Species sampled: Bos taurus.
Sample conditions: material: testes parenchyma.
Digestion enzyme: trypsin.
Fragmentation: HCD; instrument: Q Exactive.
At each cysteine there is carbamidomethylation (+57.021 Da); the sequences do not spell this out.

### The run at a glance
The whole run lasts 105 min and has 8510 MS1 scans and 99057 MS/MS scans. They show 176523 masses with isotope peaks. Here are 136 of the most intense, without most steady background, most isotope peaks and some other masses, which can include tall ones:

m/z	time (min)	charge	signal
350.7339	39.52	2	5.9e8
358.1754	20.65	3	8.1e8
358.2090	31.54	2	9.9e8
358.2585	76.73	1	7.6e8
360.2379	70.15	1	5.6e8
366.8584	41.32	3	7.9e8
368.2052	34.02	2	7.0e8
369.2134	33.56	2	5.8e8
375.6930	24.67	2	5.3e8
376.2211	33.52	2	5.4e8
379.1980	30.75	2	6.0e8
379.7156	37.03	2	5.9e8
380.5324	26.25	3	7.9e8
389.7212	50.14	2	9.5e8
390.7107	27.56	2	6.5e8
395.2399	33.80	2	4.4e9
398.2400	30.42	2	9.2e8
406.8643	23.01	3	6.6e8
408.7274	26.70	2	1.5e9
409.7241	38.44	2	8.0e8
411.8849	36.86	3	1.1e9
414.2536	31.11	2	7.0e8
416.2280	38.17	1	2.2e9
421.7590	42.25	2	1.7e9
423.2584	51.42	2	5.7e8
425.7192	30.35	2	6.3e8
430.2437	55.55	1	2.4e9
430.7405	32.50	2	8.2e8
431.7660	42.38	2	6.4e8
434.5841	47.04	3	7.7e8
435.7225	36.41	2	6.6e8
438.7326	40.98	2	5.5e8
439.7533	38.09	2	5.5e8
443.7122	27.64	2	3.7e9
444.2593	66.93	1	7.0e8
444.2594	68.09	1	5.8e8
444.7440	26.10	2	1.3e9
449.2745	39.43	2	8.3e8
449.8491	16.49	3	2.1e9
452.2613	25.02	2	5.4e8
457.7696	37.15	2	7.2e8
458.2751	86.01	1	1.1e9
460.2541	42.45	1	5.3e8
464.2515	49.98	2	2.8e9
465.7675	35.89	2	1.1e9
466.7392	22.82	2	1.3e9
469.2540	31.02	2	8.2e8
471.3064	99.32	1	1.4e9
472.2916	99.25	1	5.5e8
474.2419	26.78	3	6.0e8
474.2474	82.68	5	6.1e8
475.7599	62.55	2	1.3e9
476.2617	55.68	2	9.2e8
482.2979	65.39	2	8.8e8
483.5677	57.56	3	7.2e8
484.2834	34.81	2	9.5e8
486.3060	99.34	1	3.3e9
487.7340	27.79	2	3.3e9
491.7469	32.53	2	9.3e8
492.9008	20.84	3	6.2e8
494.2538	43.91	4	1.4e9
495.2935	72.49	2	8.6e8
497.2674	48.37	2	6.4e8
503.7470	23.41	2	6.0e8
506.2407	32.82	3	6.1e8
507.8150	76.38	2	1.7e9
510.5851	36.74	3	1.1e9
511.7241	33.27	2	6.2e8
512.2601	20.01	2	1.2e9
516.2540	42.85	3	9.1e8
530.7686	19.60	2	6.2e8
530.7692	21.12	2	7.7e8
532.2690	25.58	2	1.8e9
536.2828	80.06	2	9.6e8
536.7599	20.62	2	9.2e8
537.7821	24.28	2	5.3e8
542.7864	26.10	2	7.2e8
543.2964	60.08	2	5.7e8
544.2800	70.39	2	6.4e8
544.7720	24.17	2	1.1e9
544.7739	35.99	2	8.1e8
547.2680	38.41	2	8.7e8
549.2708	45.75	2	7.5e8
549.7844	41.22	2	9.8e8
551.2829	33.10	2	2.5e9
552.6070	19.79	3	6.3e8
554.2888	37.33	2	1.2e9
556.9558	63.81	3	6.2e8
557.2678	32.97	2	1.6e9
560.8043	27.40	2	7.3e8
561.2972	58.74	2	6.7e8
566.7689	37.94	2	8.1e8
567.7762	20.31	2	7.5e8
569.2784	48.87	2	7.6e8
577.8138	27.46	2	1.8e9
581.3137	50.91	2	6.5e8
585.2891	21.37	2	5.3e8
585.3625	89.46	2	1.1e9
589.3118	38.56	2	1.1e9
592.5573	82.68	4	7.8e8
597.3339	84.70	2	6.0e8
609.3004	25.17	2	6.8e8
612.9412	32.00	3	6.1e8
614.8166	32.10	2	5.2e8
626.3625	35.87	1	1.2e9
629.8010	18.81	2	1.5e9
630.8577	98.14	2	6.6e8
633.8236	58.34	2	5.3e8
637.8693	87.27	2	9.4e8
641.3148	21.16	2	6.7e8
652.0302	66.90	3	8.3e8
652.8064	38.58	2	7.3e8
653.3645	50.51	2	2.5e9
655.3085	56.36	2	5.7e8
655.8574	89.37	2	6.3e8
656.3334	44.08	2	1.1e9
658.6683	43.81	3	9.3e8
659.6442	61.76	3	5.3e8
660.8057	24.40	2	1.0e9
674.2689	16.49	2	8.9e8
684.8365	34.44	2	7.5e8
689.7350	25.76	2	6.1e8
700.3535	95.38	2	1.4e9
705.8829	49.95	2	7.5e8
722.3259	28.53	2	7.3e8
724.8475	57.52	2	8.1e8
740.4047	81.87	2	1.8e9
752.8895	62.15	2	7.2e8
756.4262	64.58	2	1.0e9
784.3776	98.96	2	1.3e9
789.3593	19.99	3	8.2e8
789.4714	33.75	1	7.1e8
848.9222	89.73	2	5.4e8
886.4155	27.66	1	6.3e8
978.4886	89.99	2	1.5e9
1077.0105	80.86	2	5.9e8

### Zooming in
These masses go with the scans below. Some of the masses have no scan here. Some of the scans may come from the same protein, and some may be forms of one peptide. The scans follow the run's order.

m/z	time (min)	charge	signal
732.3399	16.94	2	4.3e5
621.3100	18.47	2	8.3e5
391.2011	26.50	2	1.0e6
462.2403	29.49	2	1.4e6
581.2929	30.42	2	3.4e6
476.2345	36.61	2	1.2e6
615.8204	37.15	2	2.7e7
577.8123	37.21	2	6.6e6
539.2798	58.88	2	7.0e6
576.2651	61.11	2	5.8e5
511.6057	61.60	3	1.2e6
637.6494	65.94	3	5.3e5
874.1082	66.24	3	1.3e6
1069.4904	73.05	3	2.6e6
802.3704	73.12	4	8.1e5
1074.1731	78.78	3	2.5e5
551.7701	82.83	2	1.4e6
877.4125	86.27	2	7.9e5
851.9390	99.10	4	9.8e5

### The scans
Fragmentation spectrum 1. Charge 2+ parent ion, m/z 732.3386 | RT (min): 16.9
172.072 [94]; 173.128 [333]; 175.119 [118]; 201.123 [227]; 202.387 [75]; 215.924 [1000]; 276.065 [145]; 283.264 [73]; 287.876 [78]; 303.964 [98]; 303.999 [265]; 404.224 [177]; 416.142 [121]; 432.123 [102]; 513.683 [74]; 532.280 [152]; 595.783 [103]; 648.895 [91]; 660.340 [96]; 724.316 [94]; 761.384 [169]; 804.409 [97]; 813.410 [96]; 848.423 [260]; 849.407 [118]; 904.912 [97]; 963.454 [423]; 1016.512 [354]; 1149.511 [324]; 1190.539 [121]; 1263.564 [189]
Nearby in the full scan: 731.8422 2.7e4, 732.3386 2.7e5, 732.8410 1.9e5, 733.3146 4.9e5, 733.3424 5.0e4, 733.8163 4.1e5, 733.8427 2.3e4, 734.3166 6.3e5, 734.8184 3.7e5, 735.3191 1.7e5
Fragment ions: internal-NG = 172.072 | a_2 = 173.128 | y_1 = 175.119 | b_2 = 201.123 | y_3 = 404.224 | internal-NGED = 416.142 | y_4 = 532.280 | y_5 = 660.340 | y_6 = 761.384 | y_7 = 848.423 | y_8 = 963.454 | y_10 = 1149.511 | y_11 = 1263.564
Possible peptides:
1. SLNGEDSTQQTQR 99%
Source protein: E3 ubiquitin-protein ligase RNF115 (RNF115, Q1RMK0)

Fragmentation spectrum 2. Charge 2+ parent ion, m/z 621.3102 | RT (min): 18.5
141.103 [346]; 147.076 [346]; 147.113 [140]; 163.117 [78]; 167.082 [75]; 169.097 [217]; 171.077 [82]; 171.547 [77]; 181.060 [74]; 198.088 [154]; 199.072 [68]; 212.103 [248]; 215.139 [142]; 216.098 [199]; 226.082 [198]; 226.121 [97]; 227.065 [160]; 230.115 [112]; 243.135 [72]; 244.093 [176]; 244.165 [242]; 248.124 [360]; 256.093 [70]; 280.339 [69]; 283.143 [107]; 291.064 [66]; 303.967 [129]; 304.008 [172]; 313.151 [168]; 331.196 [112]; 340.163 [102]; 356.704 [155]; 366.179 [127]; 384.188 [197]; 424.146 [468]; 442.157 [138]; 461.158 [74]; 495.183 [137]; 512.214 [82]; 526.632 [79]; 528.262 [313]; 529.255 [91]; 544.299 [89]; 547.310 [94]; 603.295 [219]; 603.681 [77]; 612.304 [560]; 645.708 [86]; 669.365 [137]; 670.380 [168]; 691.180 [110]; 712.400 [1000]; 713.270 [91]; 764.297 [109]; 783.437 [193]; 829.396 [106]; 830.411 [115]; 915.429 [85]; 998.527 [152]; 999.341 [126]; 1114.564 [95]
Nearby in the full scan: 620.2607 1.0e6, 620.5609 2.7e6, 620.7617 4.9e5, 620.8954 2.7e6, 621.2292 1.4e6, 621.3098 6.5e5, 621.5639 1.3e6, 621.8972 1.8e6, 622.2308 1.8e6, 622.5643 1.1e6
Fragment ions: y_1 = 147.113 | internal-GTA-H2O = 212.103 | a_2 = 216.098 | b_2-H2O = 226.082 | b_2-NH3 = 227.065 | internal-GTA = 230.115 | b_2 = 244.093 | y_2 = 244.165 | y_3 = 331.196 | y_8++ = 356.704 | b_5-NH3 = 442.157 | b_6-H2O = 512.214 | precursor-H2O++ = 612.304 | y_8 = 712.400 | y_9 = 783.437 | y_12 = 998.527
Possible peptides:
1. QDGGTAPAAAASPK 99%
Source protein: RNA-binding protein 15 (A0AAA9RVE8)

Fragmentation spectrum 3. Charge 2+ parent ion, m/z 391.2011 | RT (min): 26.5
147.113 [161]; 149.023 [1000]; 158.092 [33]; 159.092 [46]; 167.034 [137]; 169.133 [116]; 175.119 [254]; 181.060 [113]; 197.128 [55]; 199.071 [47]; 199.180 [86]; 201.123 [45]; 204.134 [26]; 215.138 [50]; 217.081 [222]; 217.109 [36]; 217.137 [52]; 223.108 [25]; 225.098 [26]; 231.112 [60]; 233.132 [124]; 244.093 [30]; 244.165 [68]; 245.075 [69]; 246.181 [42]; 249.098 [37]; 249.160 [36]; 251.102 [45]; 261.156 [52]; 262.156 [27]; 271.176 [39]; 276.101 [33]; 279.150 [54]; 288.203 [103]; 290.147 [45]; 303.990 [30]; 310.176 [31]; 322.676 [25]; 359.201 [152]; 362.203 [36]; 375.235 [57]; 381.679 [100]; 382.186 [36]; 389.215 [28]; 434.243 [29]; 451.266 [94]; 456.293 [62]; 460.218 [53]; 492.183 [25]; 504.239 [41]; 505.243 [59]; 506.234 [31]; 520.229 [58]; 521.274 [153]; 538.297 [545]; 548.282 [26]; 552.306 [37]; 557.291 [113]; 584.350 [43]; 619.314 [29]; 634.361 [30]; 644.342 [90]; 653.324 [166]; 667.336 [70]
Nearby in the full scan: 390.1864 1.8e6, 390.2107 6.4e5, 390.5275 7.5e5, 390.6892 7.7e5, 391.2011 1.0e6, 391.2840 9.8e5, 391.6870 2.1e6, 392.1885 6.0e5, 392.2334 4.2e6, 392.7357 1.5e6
Fragment ions: y_1 = 147.113 | b_2-CH4SO = 197.128 | a_2 = 233.132 | y_2 = 246.181 | precursor-CH4SO++ = 359.201 | y_4 = 434.243 | y_5 = 521.274 | y_6 = 634.361
Possible peptides:
1. M(+15.99)ISGMVK 90%
Source protein: Lysine--tRNA ligase (KARS1, F1MMK8)

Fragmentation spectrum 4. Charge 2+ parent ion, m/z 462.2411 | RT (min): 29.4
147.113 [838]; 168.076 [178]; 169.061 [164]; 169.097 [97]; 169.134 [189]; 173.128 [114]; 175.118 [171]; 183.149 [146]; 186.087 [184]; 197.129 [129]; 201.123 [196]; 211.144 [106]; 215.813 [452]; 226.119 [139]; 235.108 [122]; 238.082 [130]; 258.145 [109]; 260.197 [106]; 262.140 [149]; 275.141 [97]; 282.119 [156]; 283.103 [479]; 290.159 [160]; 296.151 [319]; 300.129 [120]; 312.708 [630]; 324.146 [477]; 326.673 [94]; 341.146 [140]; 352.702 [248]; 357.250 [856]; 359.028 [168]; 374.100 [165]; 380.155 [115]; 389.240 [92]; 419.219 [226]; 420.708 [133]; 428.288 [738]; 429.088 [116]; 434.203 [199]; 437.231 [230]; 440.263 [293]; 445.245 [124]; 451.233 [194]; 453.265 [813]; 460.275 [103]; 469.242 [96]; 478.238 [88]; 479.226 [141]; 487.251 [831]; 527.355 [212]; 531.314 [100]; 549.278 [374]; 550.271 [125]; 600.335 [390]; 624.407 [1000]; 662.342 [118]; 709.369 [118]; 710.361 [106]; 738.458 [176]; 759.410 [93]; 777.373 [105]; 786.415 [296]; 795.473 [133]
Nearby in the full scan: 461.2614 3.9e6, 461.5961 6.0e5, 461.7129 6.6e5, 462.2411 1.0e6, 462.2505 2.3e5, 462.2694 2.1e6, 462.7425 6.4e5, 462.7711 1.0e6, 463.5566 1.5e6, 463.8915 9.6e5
Fragment ions: y_1 = 147.113 | y_2 = 262.140 | a_2 = 296.151 | b_2 = 324.146 | internal-PQD = 341.146 | b_3-H2O = 419.219 | b_3 = 437.231 | y_4-H2O = 469.242 | y_4 = 487.251 | y_5 = 600.335 | b_5 = 662.342 | b_6 = 777.373 | y_6 = 786.415
Possible peptides:
1. HWLPQDK 99%
Source protein: DnaJ heat shock protein family (Hsp40) member A4 (DNAJA4, F1N6Q0)

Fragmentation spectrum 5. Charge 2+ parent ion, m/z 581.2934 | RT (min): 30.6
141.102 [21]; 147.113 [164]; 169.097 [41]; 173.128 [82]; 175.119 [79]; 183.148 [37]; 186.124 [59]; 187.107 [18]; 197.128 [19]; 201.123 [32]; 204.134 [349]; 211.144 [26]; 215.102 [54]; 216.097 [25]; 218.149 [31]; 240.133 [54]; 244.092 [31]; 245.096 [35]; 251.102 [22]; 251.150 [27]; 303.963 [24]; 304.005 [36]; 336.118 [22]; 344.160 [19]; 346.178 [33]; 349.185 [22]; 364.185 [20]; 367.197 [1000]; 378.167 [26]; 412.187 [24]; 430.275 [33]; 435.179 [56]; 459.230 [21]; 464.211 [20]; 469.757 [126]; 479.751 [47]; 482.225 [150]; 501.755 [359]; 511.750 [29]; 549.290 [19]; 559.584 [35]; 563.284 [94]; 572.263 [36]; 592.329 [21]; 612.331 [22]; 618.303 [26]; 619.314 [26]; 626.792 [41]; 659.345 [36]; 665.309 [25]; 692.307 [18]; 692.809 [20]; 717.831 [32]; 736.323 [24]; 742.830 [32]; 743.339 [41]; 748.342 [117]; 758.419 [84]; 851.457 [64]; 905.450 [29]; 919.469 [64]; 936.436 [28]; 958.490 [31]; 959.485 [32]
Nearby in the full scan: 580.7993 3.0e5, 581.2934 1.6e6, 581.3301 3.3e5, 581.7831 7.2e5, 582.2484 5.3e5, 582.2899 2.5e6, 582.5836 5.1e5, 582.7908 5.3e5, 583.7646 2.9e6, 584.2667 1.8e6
Fragment ions: none
Possible peptides: no reliable match

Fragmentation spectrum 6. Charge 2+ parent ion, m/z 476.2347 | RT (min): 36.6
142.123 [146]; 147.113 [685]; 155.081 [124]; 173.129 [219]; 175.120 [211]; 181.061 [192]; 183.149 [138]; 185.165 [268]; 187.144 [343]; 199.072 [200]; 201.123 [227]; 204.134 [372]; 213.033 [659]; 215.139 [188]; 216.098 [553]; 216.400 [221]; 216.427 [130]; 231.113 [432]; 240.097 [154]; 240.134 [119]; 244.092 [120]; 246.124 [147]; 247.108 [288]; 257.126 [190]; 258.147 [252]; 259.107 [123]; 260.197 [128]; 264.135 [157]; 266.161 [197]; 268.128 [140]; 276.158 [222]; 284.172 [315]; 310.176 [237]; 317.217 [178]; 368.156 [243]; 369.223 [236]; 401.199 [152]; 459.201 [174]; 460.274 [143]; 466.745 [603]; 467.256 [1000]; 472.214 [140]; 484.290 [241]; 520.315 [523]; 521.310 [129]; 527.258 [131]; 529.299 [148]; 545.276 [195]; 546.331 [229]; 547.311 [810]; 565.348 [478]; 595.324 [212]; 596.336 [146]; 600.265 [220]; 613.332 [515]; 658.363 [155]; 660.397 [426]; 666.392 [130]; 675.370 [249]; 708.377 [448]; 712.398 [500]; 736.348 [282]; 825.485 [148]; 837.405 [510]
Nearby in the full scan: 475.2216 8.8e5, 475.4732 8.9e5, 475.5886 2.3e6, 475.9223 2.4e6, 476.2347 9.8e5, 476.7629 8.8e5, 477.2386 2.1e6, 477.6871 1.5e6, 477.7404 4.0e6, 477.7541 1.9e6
Fragment ions: y_1 = 147.113 | a_2 = 216.098 | b_2 = 244.092 | y_2 = 310.176 | y_4 = 520.315 | y_6 = 708.377
Possible peptides:
1. NEGMPIYK 99%
Source protein: DnaJ heat shock protein family (Hsp40) member A4 (DNAJA4, F1N6Q0)

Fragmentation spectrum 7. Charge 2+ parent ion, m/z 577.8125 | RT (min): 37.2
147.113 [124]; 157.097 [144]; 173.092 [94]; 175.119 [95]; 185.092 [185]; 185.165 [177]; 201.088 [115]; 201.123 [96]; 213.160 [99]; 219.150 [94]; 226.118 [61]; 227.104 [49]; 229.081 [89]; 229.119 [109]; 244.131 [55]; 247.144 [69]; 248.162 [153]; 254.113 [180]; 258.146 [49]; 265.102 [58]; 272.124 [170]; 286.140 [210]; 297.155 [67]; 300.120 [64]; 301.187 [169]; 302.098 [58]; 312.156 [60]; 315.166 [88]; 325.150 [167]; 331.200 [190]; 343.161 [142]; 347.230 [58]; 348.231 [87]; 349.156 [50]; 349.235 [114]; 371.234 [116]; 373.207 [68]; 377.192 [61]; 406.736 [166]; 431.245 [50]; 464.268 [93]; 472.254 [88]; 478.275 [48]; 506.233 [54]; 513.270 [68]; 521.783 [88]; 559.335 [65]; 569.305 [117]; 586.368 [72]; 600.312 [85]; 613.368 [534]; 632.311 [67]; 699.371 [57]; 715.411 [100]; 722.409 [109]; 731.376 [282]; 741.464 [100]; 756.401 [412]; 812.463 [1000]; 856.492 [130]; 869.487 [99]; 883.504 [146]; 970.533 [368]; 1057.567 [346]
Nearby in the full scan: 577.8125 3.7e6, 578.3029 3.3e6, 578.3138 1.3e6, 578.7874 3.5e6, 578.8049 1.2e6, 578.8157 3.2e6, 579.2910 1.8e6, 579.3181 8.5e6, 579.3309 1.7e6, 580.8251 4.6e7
Fragment ions: y_1 = 147.113 | a_3 = 258.146 | b_3 = 286.140 | y_3 = 301.187 | y_5 = 472.254 | precursor-NH3++ = 569.305 | y_6 = 600.312 | y_7 = 699.371 | y_8 = 756.401 | y_9 = 869.487
Possible peptides:
1. GDIIGVQGNPGK 98%
Source protein: Lysine--tRNA ligase (KARS1, F1MMK8)
Apparently also in the isolation window: PSSAPELQAVR [z=2] - y_1 = 175.119 | b_2 = 185.092 | b_3 = 272.124 | b_4 = 343.161 | y_5 = 586.368 | y_6 = 715.411 | y_7 = 812.463 | y_8 = 883.504 | y_9 = 970.533 | y_10 = 1057.567

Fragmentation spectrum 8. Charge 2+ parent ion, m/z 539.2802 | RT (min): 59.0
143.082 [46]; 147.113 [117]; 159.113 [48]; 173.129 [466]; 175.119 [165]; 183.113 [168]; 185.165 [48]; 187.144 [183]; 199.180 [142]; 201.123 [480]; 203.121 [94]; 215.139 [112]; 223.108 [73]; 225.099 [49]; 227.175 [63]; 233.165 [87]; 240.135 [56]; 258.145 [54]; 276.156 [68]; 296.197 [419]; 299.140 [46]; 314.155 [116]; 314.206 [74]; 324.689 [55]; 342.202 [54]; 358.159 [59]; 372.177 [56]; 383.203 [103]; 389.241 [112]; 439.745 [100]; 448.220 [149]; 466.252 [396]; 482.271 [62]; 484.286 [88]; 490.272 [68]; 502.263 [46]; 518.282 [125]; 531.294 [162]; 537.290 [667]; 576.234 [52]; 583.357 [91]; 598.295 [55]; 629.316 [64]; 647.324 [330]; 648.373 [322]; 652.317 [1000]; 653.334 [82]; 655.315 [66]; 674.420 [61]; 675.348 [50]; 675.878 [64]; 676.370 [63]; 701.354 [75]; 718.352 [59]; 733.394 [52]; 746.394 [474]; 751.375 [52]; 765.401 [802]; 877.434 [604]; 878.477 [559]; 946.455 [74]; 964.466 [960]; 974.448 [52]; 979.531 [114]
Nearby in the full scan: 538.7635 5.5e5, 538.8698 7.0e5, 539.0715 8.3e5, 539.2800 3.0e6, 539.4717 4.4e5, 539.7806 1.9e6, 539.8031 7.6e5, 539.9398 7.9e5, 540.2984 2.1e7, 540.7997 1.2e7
Fragment ions: y_1 = 147.113 | a_2 = 173.129 | b_2-H2O = 183.113 | b_2 = 201.123 | y_2-H2O = 258.145 | y_2 = 276.156 | b_3-H2O = 314.155 | internal-VEE = 358.159 | internal-EEL = 372.177 | y_3 = 389.241 | y_4 = 518.282 | y_5-H2O = 629.316 | y_5 = 647.324 | y_6 = 746.394 | y_7 = 877.434 | y_8-H2O = 946.455 | y_8 = 964.466
Possible peptides:
1. ISMVEELEK 99%
Source protein: Lysine--tRNA ligase (KARS1, F1MMK8)

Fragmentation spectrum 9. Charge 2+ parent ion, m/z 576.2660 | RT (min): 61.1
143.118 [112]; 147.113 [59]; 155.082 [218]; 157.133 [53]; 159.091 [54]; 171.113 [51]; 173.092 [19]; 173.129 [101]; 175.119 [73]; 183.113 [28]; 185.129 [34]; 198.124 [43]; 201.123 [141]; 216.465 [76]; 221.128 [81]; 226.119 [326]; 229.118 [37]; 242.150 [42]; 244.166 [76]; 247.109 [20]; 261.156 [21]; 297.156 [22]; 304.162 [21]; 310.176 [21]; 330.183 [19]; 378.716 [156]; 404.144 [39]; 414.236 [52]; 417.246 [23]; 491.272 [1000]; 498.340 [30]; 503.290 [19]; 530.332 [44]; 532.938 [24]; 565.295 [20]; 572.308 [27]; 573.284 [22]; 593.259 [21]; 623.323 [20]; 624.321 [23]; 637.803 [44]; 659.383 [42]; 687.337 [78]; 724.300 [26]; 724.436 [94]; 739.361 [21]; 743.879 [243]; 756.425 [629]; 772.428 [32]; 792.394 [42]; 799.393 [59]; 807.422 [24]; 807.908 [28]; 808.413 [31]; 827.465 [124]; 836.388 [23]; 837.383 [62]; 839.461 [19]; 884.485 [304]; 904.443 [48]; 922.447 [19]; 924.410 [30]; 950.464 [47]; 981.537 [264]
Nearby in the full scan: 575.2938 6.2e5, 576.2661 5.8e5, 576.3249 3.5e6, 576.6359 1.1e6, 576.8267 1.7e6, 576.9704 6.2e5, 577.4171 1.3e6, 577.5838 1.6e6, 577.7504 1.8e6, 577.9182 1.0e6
Fragment ions: a_2 = 143.118 | y_1 = 147.113 | b_2 = 171.113 | b_4-H2O = 297.156 | y_10 = 837.383 | y_11 = 924.410
Possible peptides:
1. LGGSGGSNGSSSGK 90%
Source protein: RNA-binding protein 15 (A0AAA9RVE8)
Apparently also in the isolation window: AVPGAPELLER [z=2] - y_1 = 175.119 | y_2 = 304.162 | y_3 = 417.246 | y_4 = 530.332 | y_6 = 756.425 | y_7 = 827.465 | y_8 = 884.485 | y_9 = 981.537

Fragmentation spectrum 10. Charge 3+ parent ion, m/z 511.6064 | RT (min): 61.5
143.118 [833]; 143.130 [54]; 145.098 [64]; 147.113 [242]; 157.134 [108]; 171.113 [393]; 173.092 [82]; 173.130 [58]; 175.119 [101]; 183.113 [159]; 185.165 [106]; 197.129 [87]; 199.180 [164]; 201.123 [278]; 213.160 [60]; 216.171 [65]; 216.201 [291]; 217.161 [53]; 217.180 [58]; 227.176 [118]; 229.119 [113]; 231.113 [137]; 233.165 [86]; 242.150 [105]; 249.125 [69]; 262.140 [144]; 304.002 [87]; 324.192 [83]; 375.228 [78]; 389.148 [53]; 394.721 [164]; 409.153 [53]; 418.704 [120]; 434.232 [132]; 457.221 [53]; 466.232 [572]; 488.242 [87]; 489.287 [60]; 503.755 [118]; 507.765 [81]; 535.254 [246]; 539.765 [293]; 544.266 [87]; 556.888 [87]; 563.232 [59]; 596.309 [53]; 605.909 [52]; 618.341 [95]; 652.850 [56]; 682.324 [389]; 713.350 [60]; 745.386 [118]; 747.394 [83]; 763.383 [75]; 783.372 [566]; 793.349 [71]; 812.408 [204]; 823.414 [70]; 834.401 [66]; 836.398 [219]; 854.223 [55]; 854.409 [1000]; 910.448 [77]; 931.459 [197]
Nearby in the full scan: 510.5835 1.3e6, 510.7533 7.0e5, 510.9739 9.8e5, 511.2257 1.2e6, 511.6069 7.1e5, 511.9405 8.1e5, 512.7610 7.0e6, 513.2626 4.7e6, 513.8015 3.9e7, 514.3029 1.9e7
Fragment ions: y_1 = 147.113 | a_2 = 201.123 | b_2 = 229.119 | y_2 = 262.140 | b_3-H2O = 324.192 | y_8-CH4SO++ = 434.232 | y_8-H2O++ = 457.221 | y_8++ = 466.232 | y_4 = 488.242 | y_9-CH4SO++ = 507.765 | y_9++ = 539.765 | y_10++ = 596.309 | y_11++ = 652.850 | y_7 = 834.401 | y_8 = 931.459
Possible peptides:
1. EVLLFPAM(+15.99)KPEDK 99%
Source protein: Lysine--tRNA ligase (KARS1, F1MMK8)

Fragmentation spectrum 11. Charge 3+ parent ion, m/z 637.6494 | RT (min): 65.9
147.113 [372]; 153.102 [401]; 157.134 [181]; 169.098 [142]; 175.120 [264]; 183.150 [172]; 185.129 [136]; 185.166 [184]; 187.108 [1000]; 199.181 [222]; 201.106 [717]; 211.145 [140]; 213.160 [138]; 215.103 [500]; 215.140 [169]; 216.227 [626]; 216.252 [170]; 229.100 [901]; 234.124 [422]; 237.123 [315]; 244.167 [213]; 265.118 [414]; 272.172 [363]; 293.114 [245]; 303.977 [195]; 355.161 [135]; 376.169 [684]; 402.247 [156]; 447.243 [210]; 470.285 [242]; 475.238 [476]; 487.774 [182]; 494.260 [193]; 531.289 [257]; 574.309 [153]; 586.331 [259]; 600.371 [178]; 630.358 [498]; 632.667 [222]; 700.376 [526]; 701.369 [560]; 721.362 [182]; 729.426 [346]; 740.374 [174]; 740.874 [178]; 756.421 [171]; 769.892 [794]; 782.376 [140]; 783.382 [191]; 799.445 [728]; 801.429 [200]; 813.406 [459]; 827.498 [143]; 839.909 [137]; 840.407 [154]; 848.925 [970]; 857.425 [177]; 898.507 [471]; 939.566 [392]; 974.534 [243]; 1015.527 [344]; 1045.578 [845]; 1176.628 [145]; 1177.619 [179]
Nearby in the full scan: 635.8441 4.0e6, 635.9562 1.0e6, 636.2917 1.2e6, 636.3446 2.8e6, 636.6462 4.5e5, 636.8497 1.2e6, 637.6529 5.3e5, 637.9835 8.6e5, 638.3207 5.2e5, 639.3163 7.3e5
Fragment ions: y_1 = 175.120 | a_2 = 187.108 | b_2 = 215.103 | b_4-H2O = 355.161 | y_11++ = 721.362 | y_12++ = 769.892 | y_13++ = 813.406 | y_14-NH3++ = 840.407 | y_14++ = 848.925
Possible peptides:
1. DVASPNWNVLPEEERR 90%
Source protein: Tubulin-specific chaperone C (TBCC, Q3SZE9)
Apparently also in the isolation window: PMFVVNTNVPR [z=2] - b_2 = 229.100 | y_2 = 272.172 | b_3 = 376.169 | b_4 = 475.238 | b_5 = 574.309 | y_5 = 586.331 | y_6 = 700.376 | y_7 = 799.445 | y_8 = 898.507 | y_9 = 1045.578 | y_10 = 1176.628

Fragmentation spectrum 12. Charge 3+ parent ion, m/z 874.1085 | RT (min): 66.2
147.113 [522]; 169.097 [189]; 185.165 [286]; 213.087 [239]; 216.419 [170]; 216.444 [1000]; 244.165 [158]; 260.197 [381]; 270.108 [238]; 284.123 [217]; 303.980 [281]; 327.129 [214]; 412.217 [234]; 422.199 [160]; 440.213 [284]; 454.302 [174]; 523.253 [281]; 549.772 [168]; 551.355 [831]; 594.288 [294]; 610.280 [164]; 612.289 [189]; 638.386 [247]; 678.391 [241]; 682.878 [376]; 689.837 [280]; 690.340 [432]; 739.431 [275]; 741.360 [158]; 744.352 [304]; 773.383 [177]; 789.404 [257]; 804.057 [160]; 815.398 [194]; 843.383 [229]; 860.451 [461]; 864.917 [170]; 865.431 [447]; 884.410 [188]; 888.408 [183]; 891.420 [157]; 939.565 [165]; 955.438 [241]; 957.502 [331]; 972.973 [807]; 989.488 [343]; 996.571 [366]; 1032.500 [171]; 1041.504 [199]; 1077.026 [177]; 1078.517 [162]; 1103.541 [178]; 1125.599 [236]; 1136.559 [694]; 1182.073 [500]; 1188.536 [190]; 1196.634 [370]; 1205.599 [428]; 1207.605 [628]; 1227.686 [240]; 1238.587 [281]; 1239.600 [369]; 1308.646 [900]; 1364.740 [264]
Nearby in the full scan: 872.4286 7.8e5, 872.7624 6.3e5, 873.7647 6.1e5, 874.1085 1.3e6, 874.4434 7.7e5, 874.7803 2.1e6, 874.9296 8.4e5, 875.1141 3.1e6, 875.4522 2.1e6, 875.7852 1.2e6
Fragment ions: y_1 = 147.113 | y_2 = 260.197 | internal-APD = 284.123 | b_4-H2O = 327.129 | y_4 = 454.302 | internal-PDAPAA = 523.253 | y_5 = 551.355 | y_6 = 638.386 | y_14++ = 682.878 | y_7 = 739.431 | b_8 = 744.352 | b_10-H2O = 884.410 | y_10 = 996.571 | y_14 = 1364.740
Possible peptides:
1. DAASATQVASAPDAPAAEGSLTSPPPLK 90%
Source protein: Tubulin-specific chaperone C (TBCC, Q3SZE9)

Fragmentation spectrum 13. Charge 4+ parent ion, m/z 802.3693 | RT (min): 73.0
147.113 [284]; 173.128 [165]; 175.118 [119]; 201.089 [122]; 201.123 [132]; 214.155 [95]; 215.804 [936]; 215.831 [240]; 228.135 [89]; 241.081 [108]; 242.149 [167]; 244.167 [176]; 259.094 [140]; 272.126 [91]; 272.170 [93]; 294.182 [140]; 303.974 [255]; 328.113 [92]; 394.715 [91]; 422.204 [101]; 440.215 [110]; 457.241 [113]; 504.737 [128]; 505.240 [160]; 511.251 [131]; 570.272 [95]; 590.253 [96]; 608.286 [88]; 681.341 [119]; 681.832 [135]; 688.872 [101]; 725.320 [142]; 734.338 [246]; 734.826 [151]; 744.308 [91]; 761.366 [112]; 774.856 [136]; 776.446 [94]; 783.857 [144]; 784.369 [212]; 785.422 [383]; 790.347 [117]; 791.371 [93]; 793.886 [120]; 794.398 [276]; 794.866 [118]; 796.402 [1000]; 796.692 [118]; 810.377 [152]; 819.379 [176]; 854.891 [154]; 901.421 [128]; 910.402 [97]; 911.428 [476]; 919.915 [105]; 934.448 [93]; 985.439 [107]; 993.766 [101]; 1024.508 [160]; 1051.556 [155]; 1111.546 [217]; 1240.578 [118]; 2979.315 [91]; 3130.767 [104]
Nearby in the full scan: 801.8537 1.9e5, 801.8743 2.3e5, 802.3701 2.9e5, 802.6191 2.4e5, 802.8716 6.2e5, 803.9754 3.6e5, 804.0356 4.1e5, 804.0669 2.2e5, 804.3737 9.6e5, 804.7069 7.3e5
Fragment ions: y_1 = 147.113 | internal-LS-CO = 173.128 | internal-AE = 201.089 | internal-LS = 201.123 | a_2 = 214.155 | internal-GVA = 228.135 | internal-EE-H2O = 241.081 | b_2 = 242.149 | internal-EE = 259.094 | internal-DGV = 272.126 | y_2 = 294.182 | b_4-NH3 = 440.215 | b_4 = 457.241 | b_10++ = 504.737 | b_10++ isotope = 505.240 | b_5-NH3 = 511.251 | b_15-H2O++ = 725.320 | b_15++ = 734.338 | b_16-H2O++ = 774.856 | b_16++ = 783.857 | y_6 = 796.402 | b_17-H2O++ = 810.377 | b_17++ = 819.379 | b_18++ = 854.891 | b_19-H2O++ = 910.402 | y_7 = 911.428 | y_8 = 1024.508 | y_9 = 1111.546 | y_10 = 1240.578
Possible peptides:
1. QLSQAAASNHSAEDGVAAEEESLDPNQYFK 90%
Source protein: Lysine--tRNA ligase (KARS1, F1MMK8)

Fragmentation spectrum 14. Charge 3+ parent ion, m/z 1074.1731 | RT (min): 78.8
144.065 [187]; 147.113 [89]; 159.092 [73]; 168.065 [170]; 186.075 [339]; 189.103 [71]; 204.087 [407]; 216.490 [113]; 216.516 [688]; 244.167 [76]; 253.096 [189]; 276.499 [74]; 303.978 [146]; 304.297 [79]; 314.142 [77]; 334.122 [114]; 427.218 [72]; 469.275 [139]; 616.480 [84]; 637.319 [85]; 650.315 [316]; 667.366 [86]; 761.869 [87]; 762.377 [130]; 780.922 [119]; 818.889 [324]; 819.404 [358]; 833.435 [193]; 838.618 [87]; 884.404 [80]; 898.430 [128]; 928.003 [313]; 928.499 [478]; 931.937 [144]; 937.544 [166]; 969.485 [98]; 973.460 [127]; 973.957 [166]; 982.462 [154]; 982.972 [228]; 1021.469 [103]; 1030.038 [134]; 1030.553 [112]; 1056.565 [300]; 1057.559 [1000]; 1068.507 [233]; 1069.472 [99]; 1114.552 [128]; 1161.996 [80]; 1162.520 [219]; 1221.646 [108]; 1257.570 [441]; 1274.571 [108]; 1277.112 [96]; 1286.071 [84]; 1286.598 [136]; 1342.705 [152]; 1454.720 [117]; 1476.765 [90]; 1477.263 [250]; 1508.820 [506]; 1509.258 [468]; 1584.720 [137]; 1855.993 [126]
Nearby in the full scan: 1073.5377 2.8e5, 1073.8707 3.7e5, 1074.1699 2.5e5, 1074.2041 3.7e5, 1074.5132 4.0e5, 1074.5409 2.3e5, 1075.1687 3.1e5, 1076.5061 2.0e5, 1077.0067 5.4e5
Fragment ions: y_1 = 147.113 | b_5 = 314.142 | y_5 = 650.315 | b_15++ = 761.869 | b_15++ isotope = 762.377 | b_16++ = 818.889 | y_7 = 898.430 | b_18++ = 931.937 | b_19-H2O++ = 973.460 | b_19-NH3++ = 973.957 | b_19++ = 982.462 | b_19++ isotope = 982.972 | precursor-NH3+++ = 1068.507 | y_10 = 1257.570 | y_21++ = 1274.571 | b_24-H2O++ = 1277.112 | y_13 = 1584.720
Possible peptides:
1. GAGGALFVHRDTPENNPETPFDFTPENYK 90%
Source protein: NADH dehydrogenase [ubiquinone] flavoprotein 2, mitochondrial (NDUFV2, P04394)

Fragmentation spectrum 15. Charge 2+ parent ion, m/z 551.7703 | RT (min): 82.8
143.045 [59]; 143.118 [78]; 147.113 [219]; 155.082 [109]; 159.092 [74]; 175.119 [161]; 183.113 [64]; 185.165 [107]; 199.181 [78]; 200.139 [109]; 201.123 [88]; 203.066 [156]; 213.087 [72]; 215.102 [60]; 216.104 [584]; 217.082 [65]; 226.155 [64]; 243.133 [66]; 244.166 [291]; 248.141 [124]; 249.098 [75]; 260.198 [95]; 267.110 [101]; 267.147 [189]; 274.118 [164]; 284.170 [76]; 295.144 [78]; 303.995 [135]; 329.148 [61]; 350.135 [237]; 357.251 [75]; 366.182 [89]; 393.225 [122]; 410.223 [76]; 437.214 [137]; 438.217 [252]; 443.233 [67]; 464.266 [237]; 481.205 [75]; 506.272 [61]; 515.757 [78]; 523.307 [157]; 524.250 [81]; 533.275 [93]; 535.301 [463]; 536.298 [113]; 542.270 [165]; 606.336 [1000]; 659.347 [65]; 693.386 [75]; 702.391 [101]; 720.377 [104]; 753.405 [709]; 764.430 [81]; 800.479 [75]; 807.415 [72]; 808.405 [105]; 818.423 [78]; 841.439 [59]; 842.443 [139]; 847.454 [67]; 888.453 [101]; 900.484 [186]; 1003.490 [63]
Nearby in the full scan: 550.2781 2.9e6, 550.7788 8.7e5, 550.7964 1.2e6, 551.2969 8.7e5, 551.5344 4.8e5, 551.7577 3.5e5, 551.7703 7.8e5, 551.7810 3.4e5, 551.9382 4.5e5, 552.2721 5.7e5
Fragment ions: y_1 = 175.119 | b_2 = 203.066 | b_3 = 350.135 | internal-FFA = 366.182 | y_3 = 393.225 | y_4 = 464.266 | internal-DFFA = 481.205 | y_5 = 535.301 | y_6 = 606.336 | y_7 = 753.405
Possible peptides:
1. SDFFAAAFAR 99%
Source protein: Tubulin-specific chaperone C (TBCC, Q3SZE9)

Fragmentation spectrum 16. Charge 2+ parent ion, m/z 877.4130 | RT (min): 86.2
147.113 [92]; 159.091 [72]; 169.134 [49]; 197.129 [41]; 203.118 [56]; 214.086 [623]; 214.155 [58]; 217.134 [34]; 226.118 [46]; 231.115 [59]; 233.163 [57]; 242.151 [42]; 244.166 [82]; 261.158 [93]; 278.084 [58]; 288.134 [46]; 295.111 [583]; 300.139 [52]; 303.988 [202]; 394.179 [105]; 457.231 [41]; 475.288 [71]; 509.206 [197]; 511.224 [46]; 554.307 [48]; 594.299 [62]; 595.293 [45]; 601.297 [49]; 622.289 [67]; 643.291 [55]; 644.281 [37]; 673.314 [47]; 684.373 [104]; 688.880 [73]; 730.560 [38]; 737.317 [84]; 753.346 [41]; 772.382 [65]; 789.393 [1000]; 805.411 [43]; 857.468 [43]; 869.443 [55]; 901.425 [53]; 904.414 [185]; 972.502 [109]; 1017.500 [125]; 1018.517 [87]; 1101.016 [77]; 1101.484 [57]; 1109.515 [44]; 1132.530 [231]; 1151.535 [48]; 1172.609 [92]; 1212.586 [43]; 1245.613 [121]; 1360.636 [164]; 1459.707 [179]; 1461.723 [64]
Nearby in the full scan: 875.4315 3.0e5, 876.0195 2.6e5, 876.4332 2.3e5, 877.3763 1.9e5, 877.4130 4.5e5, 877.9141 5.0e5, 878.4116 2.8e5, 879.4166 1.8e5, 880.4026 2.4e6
Fragment ions: y_1 = 147.113 | b_2-CH4SO = 231.115 | y_2 = 261.158 | b_2 = 295.111 | b_3 = 394.179 | internal-DIDL = 457.231 | y_4 = 475.288 | b_4 = 509.206 | a_5 = 594.299 | b_5 = 622.289 | internal-PGCTLN = 643.291 | b_6-CH4SO = 673.314 | b_6 = 737.317 | y_7 = 789.393 | b_8-CH4SO = 901.425 | y_8 = 904.414 | y_9 = 1017.500 | b_10-H2O = 1101.484 | y_10 = 1132.530 | y_11 = 1245.613 | y_12 = 1360.636 | y_13 = 1459.707
Possible peptides:
1. FM(+15.99)VDIDLDPGCTLNK 99%
Source protein: Threonine--tRNA ligase 1, cytoplasmic (TARS1, Q3ZBV8)

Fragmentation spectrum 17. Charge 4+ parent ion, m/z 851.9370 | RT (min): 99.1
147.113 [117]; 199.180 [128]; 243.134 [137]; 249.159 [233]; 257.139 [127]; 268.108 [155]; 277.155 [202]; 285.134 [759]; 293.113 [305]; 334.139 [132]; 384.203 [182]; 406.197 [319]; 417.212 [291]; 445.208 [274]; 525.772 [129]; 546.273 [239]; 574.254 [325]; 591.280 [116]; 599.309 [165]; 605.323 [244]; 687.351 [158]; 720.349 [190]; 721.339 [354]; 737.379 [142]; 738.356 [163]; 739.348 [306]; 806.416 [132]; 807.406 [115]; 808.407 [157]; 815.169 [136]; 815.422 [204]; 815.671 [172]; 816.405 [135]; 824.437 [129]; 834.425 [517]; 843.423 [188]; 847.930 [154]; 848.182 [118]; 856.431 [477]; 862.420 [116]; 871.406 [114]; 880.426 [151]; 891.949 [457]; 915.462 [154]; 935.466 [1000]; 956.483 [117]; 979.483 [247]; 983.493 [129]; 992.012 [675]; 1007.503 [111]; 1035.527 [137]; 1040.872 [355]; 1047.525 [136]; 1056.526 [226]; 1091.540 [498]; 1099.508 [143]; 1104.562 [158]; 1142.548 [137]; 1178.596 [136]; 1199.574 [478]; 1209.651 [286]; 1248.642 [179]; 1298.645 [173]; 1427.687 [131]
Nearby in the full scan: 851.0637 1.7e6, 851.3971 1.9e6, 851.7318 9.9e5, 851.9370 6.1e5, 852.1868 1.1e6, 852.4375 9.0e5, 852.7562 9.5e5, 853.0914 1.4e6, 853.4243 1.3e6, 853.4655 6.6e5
Fragment ions: y_1 = 147.113 | a_2 = 257.139 | b_2 = 285.134 | b_3 = 384.203 | b_9++ = 525.772 | b_10++ = 599.309 | y_11++ = 605.323 | y_28++++ = 815.169 | y_28++++ isotope = 815.422 | y_28++++ 2nd isotope = 815.671 | y_27+++ = 1040.872 | y_19++ = 1104.562 | y_11 = 1209.651
Possible peptides:
1. FHVDISLTHFIQEYSHLQPGDHLTDITLK 60%
2. another sequence or form 40%
Source protein: Lysine--tRNA ligase (KARS1, F1MMK8), if the peptide is right

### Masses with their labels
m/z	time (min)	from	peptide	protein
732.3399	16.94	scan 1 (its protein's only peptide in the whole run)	SLNGEDSTQQTQR	RNF115 (rests on one peptide)
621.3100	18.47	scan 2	QDGGTAPAAAASPK	RNA-binding protein 15 (A0AAA9RVE8)
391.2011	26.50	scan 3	M(+15.99)ISGMVK	KARS1
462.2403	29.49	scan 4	HWLPQDK	DNAJA4
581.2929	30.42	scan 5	unknown	-
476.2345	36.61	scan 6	NEGMPIYK	DNAJA4
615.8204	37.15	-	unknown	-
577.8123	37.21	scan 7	GDIIGVQGNPGK	KARS1
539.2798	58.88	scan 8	ISMVEELEK	KARS1
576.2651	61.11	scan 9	LGGSGGSNGSSSGK	RNA-binding protein 15 (A0AAA9RVE8)
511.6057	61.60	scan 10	EVLLFPAM(+15.99)KPEDK	KARS1
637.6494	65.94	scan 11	DVASPNWNVLPEEERR	TBCC
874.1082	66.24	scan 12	DAASATQVASAPDAPAAEGSLTSPPPLK	TBCC
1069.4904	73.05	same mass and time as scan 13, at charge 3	QLSQAAASNHSAEDGVAAEEESLDPNQYFK	KARS1
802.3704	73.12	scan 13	QLSQAAASNHSAEDGVAAEEESLDPNQYFK	KARS1
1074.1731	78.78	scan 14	GAGGALFVHRDTPENNPETPFDFTPENYK	NDUFV2
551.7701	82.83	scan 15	SDFFAAAFAR	TBCC
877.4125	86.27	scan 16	FM(+15.99)VDIDLDPGCTLNK	TARS1
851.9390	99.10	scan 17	FHVDISLTHFIQEYSHLQPGDHLTDITLK (uncertain)	KARS1, if the peptide is right

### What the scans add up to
- Scans 2 and 9: 2 peptides of RNA-binding protein 15 (A0AAA9RVE8). These scans cover residues 74-87 and 771-784 of its 958 residues.
- Scans 3, 7, 8, 10 and 13: 5 peptides of Lysine--tRNA ligase (KARS1, F1MMK8). These scans cover residues 229-258, 359-370, 537-543, 574-582 and 746-758 of its 777 residues. Scan 17 may belong here too.
- Scans 4 and 6: 2 peptides of DnaJ heat shock protein family (Hsp40) member A4 (DNAJA4, F1N6Q0). These scans cover residues 488-495 and 515-521 of its 579 residues.
- Scans 11, 12 and 15: 3 peptides of Tubulin-specific chaperone C (TBCC, Q3SZE9). These scans cover residues 57-66, 145-172 and 326-341 of its 345 residues.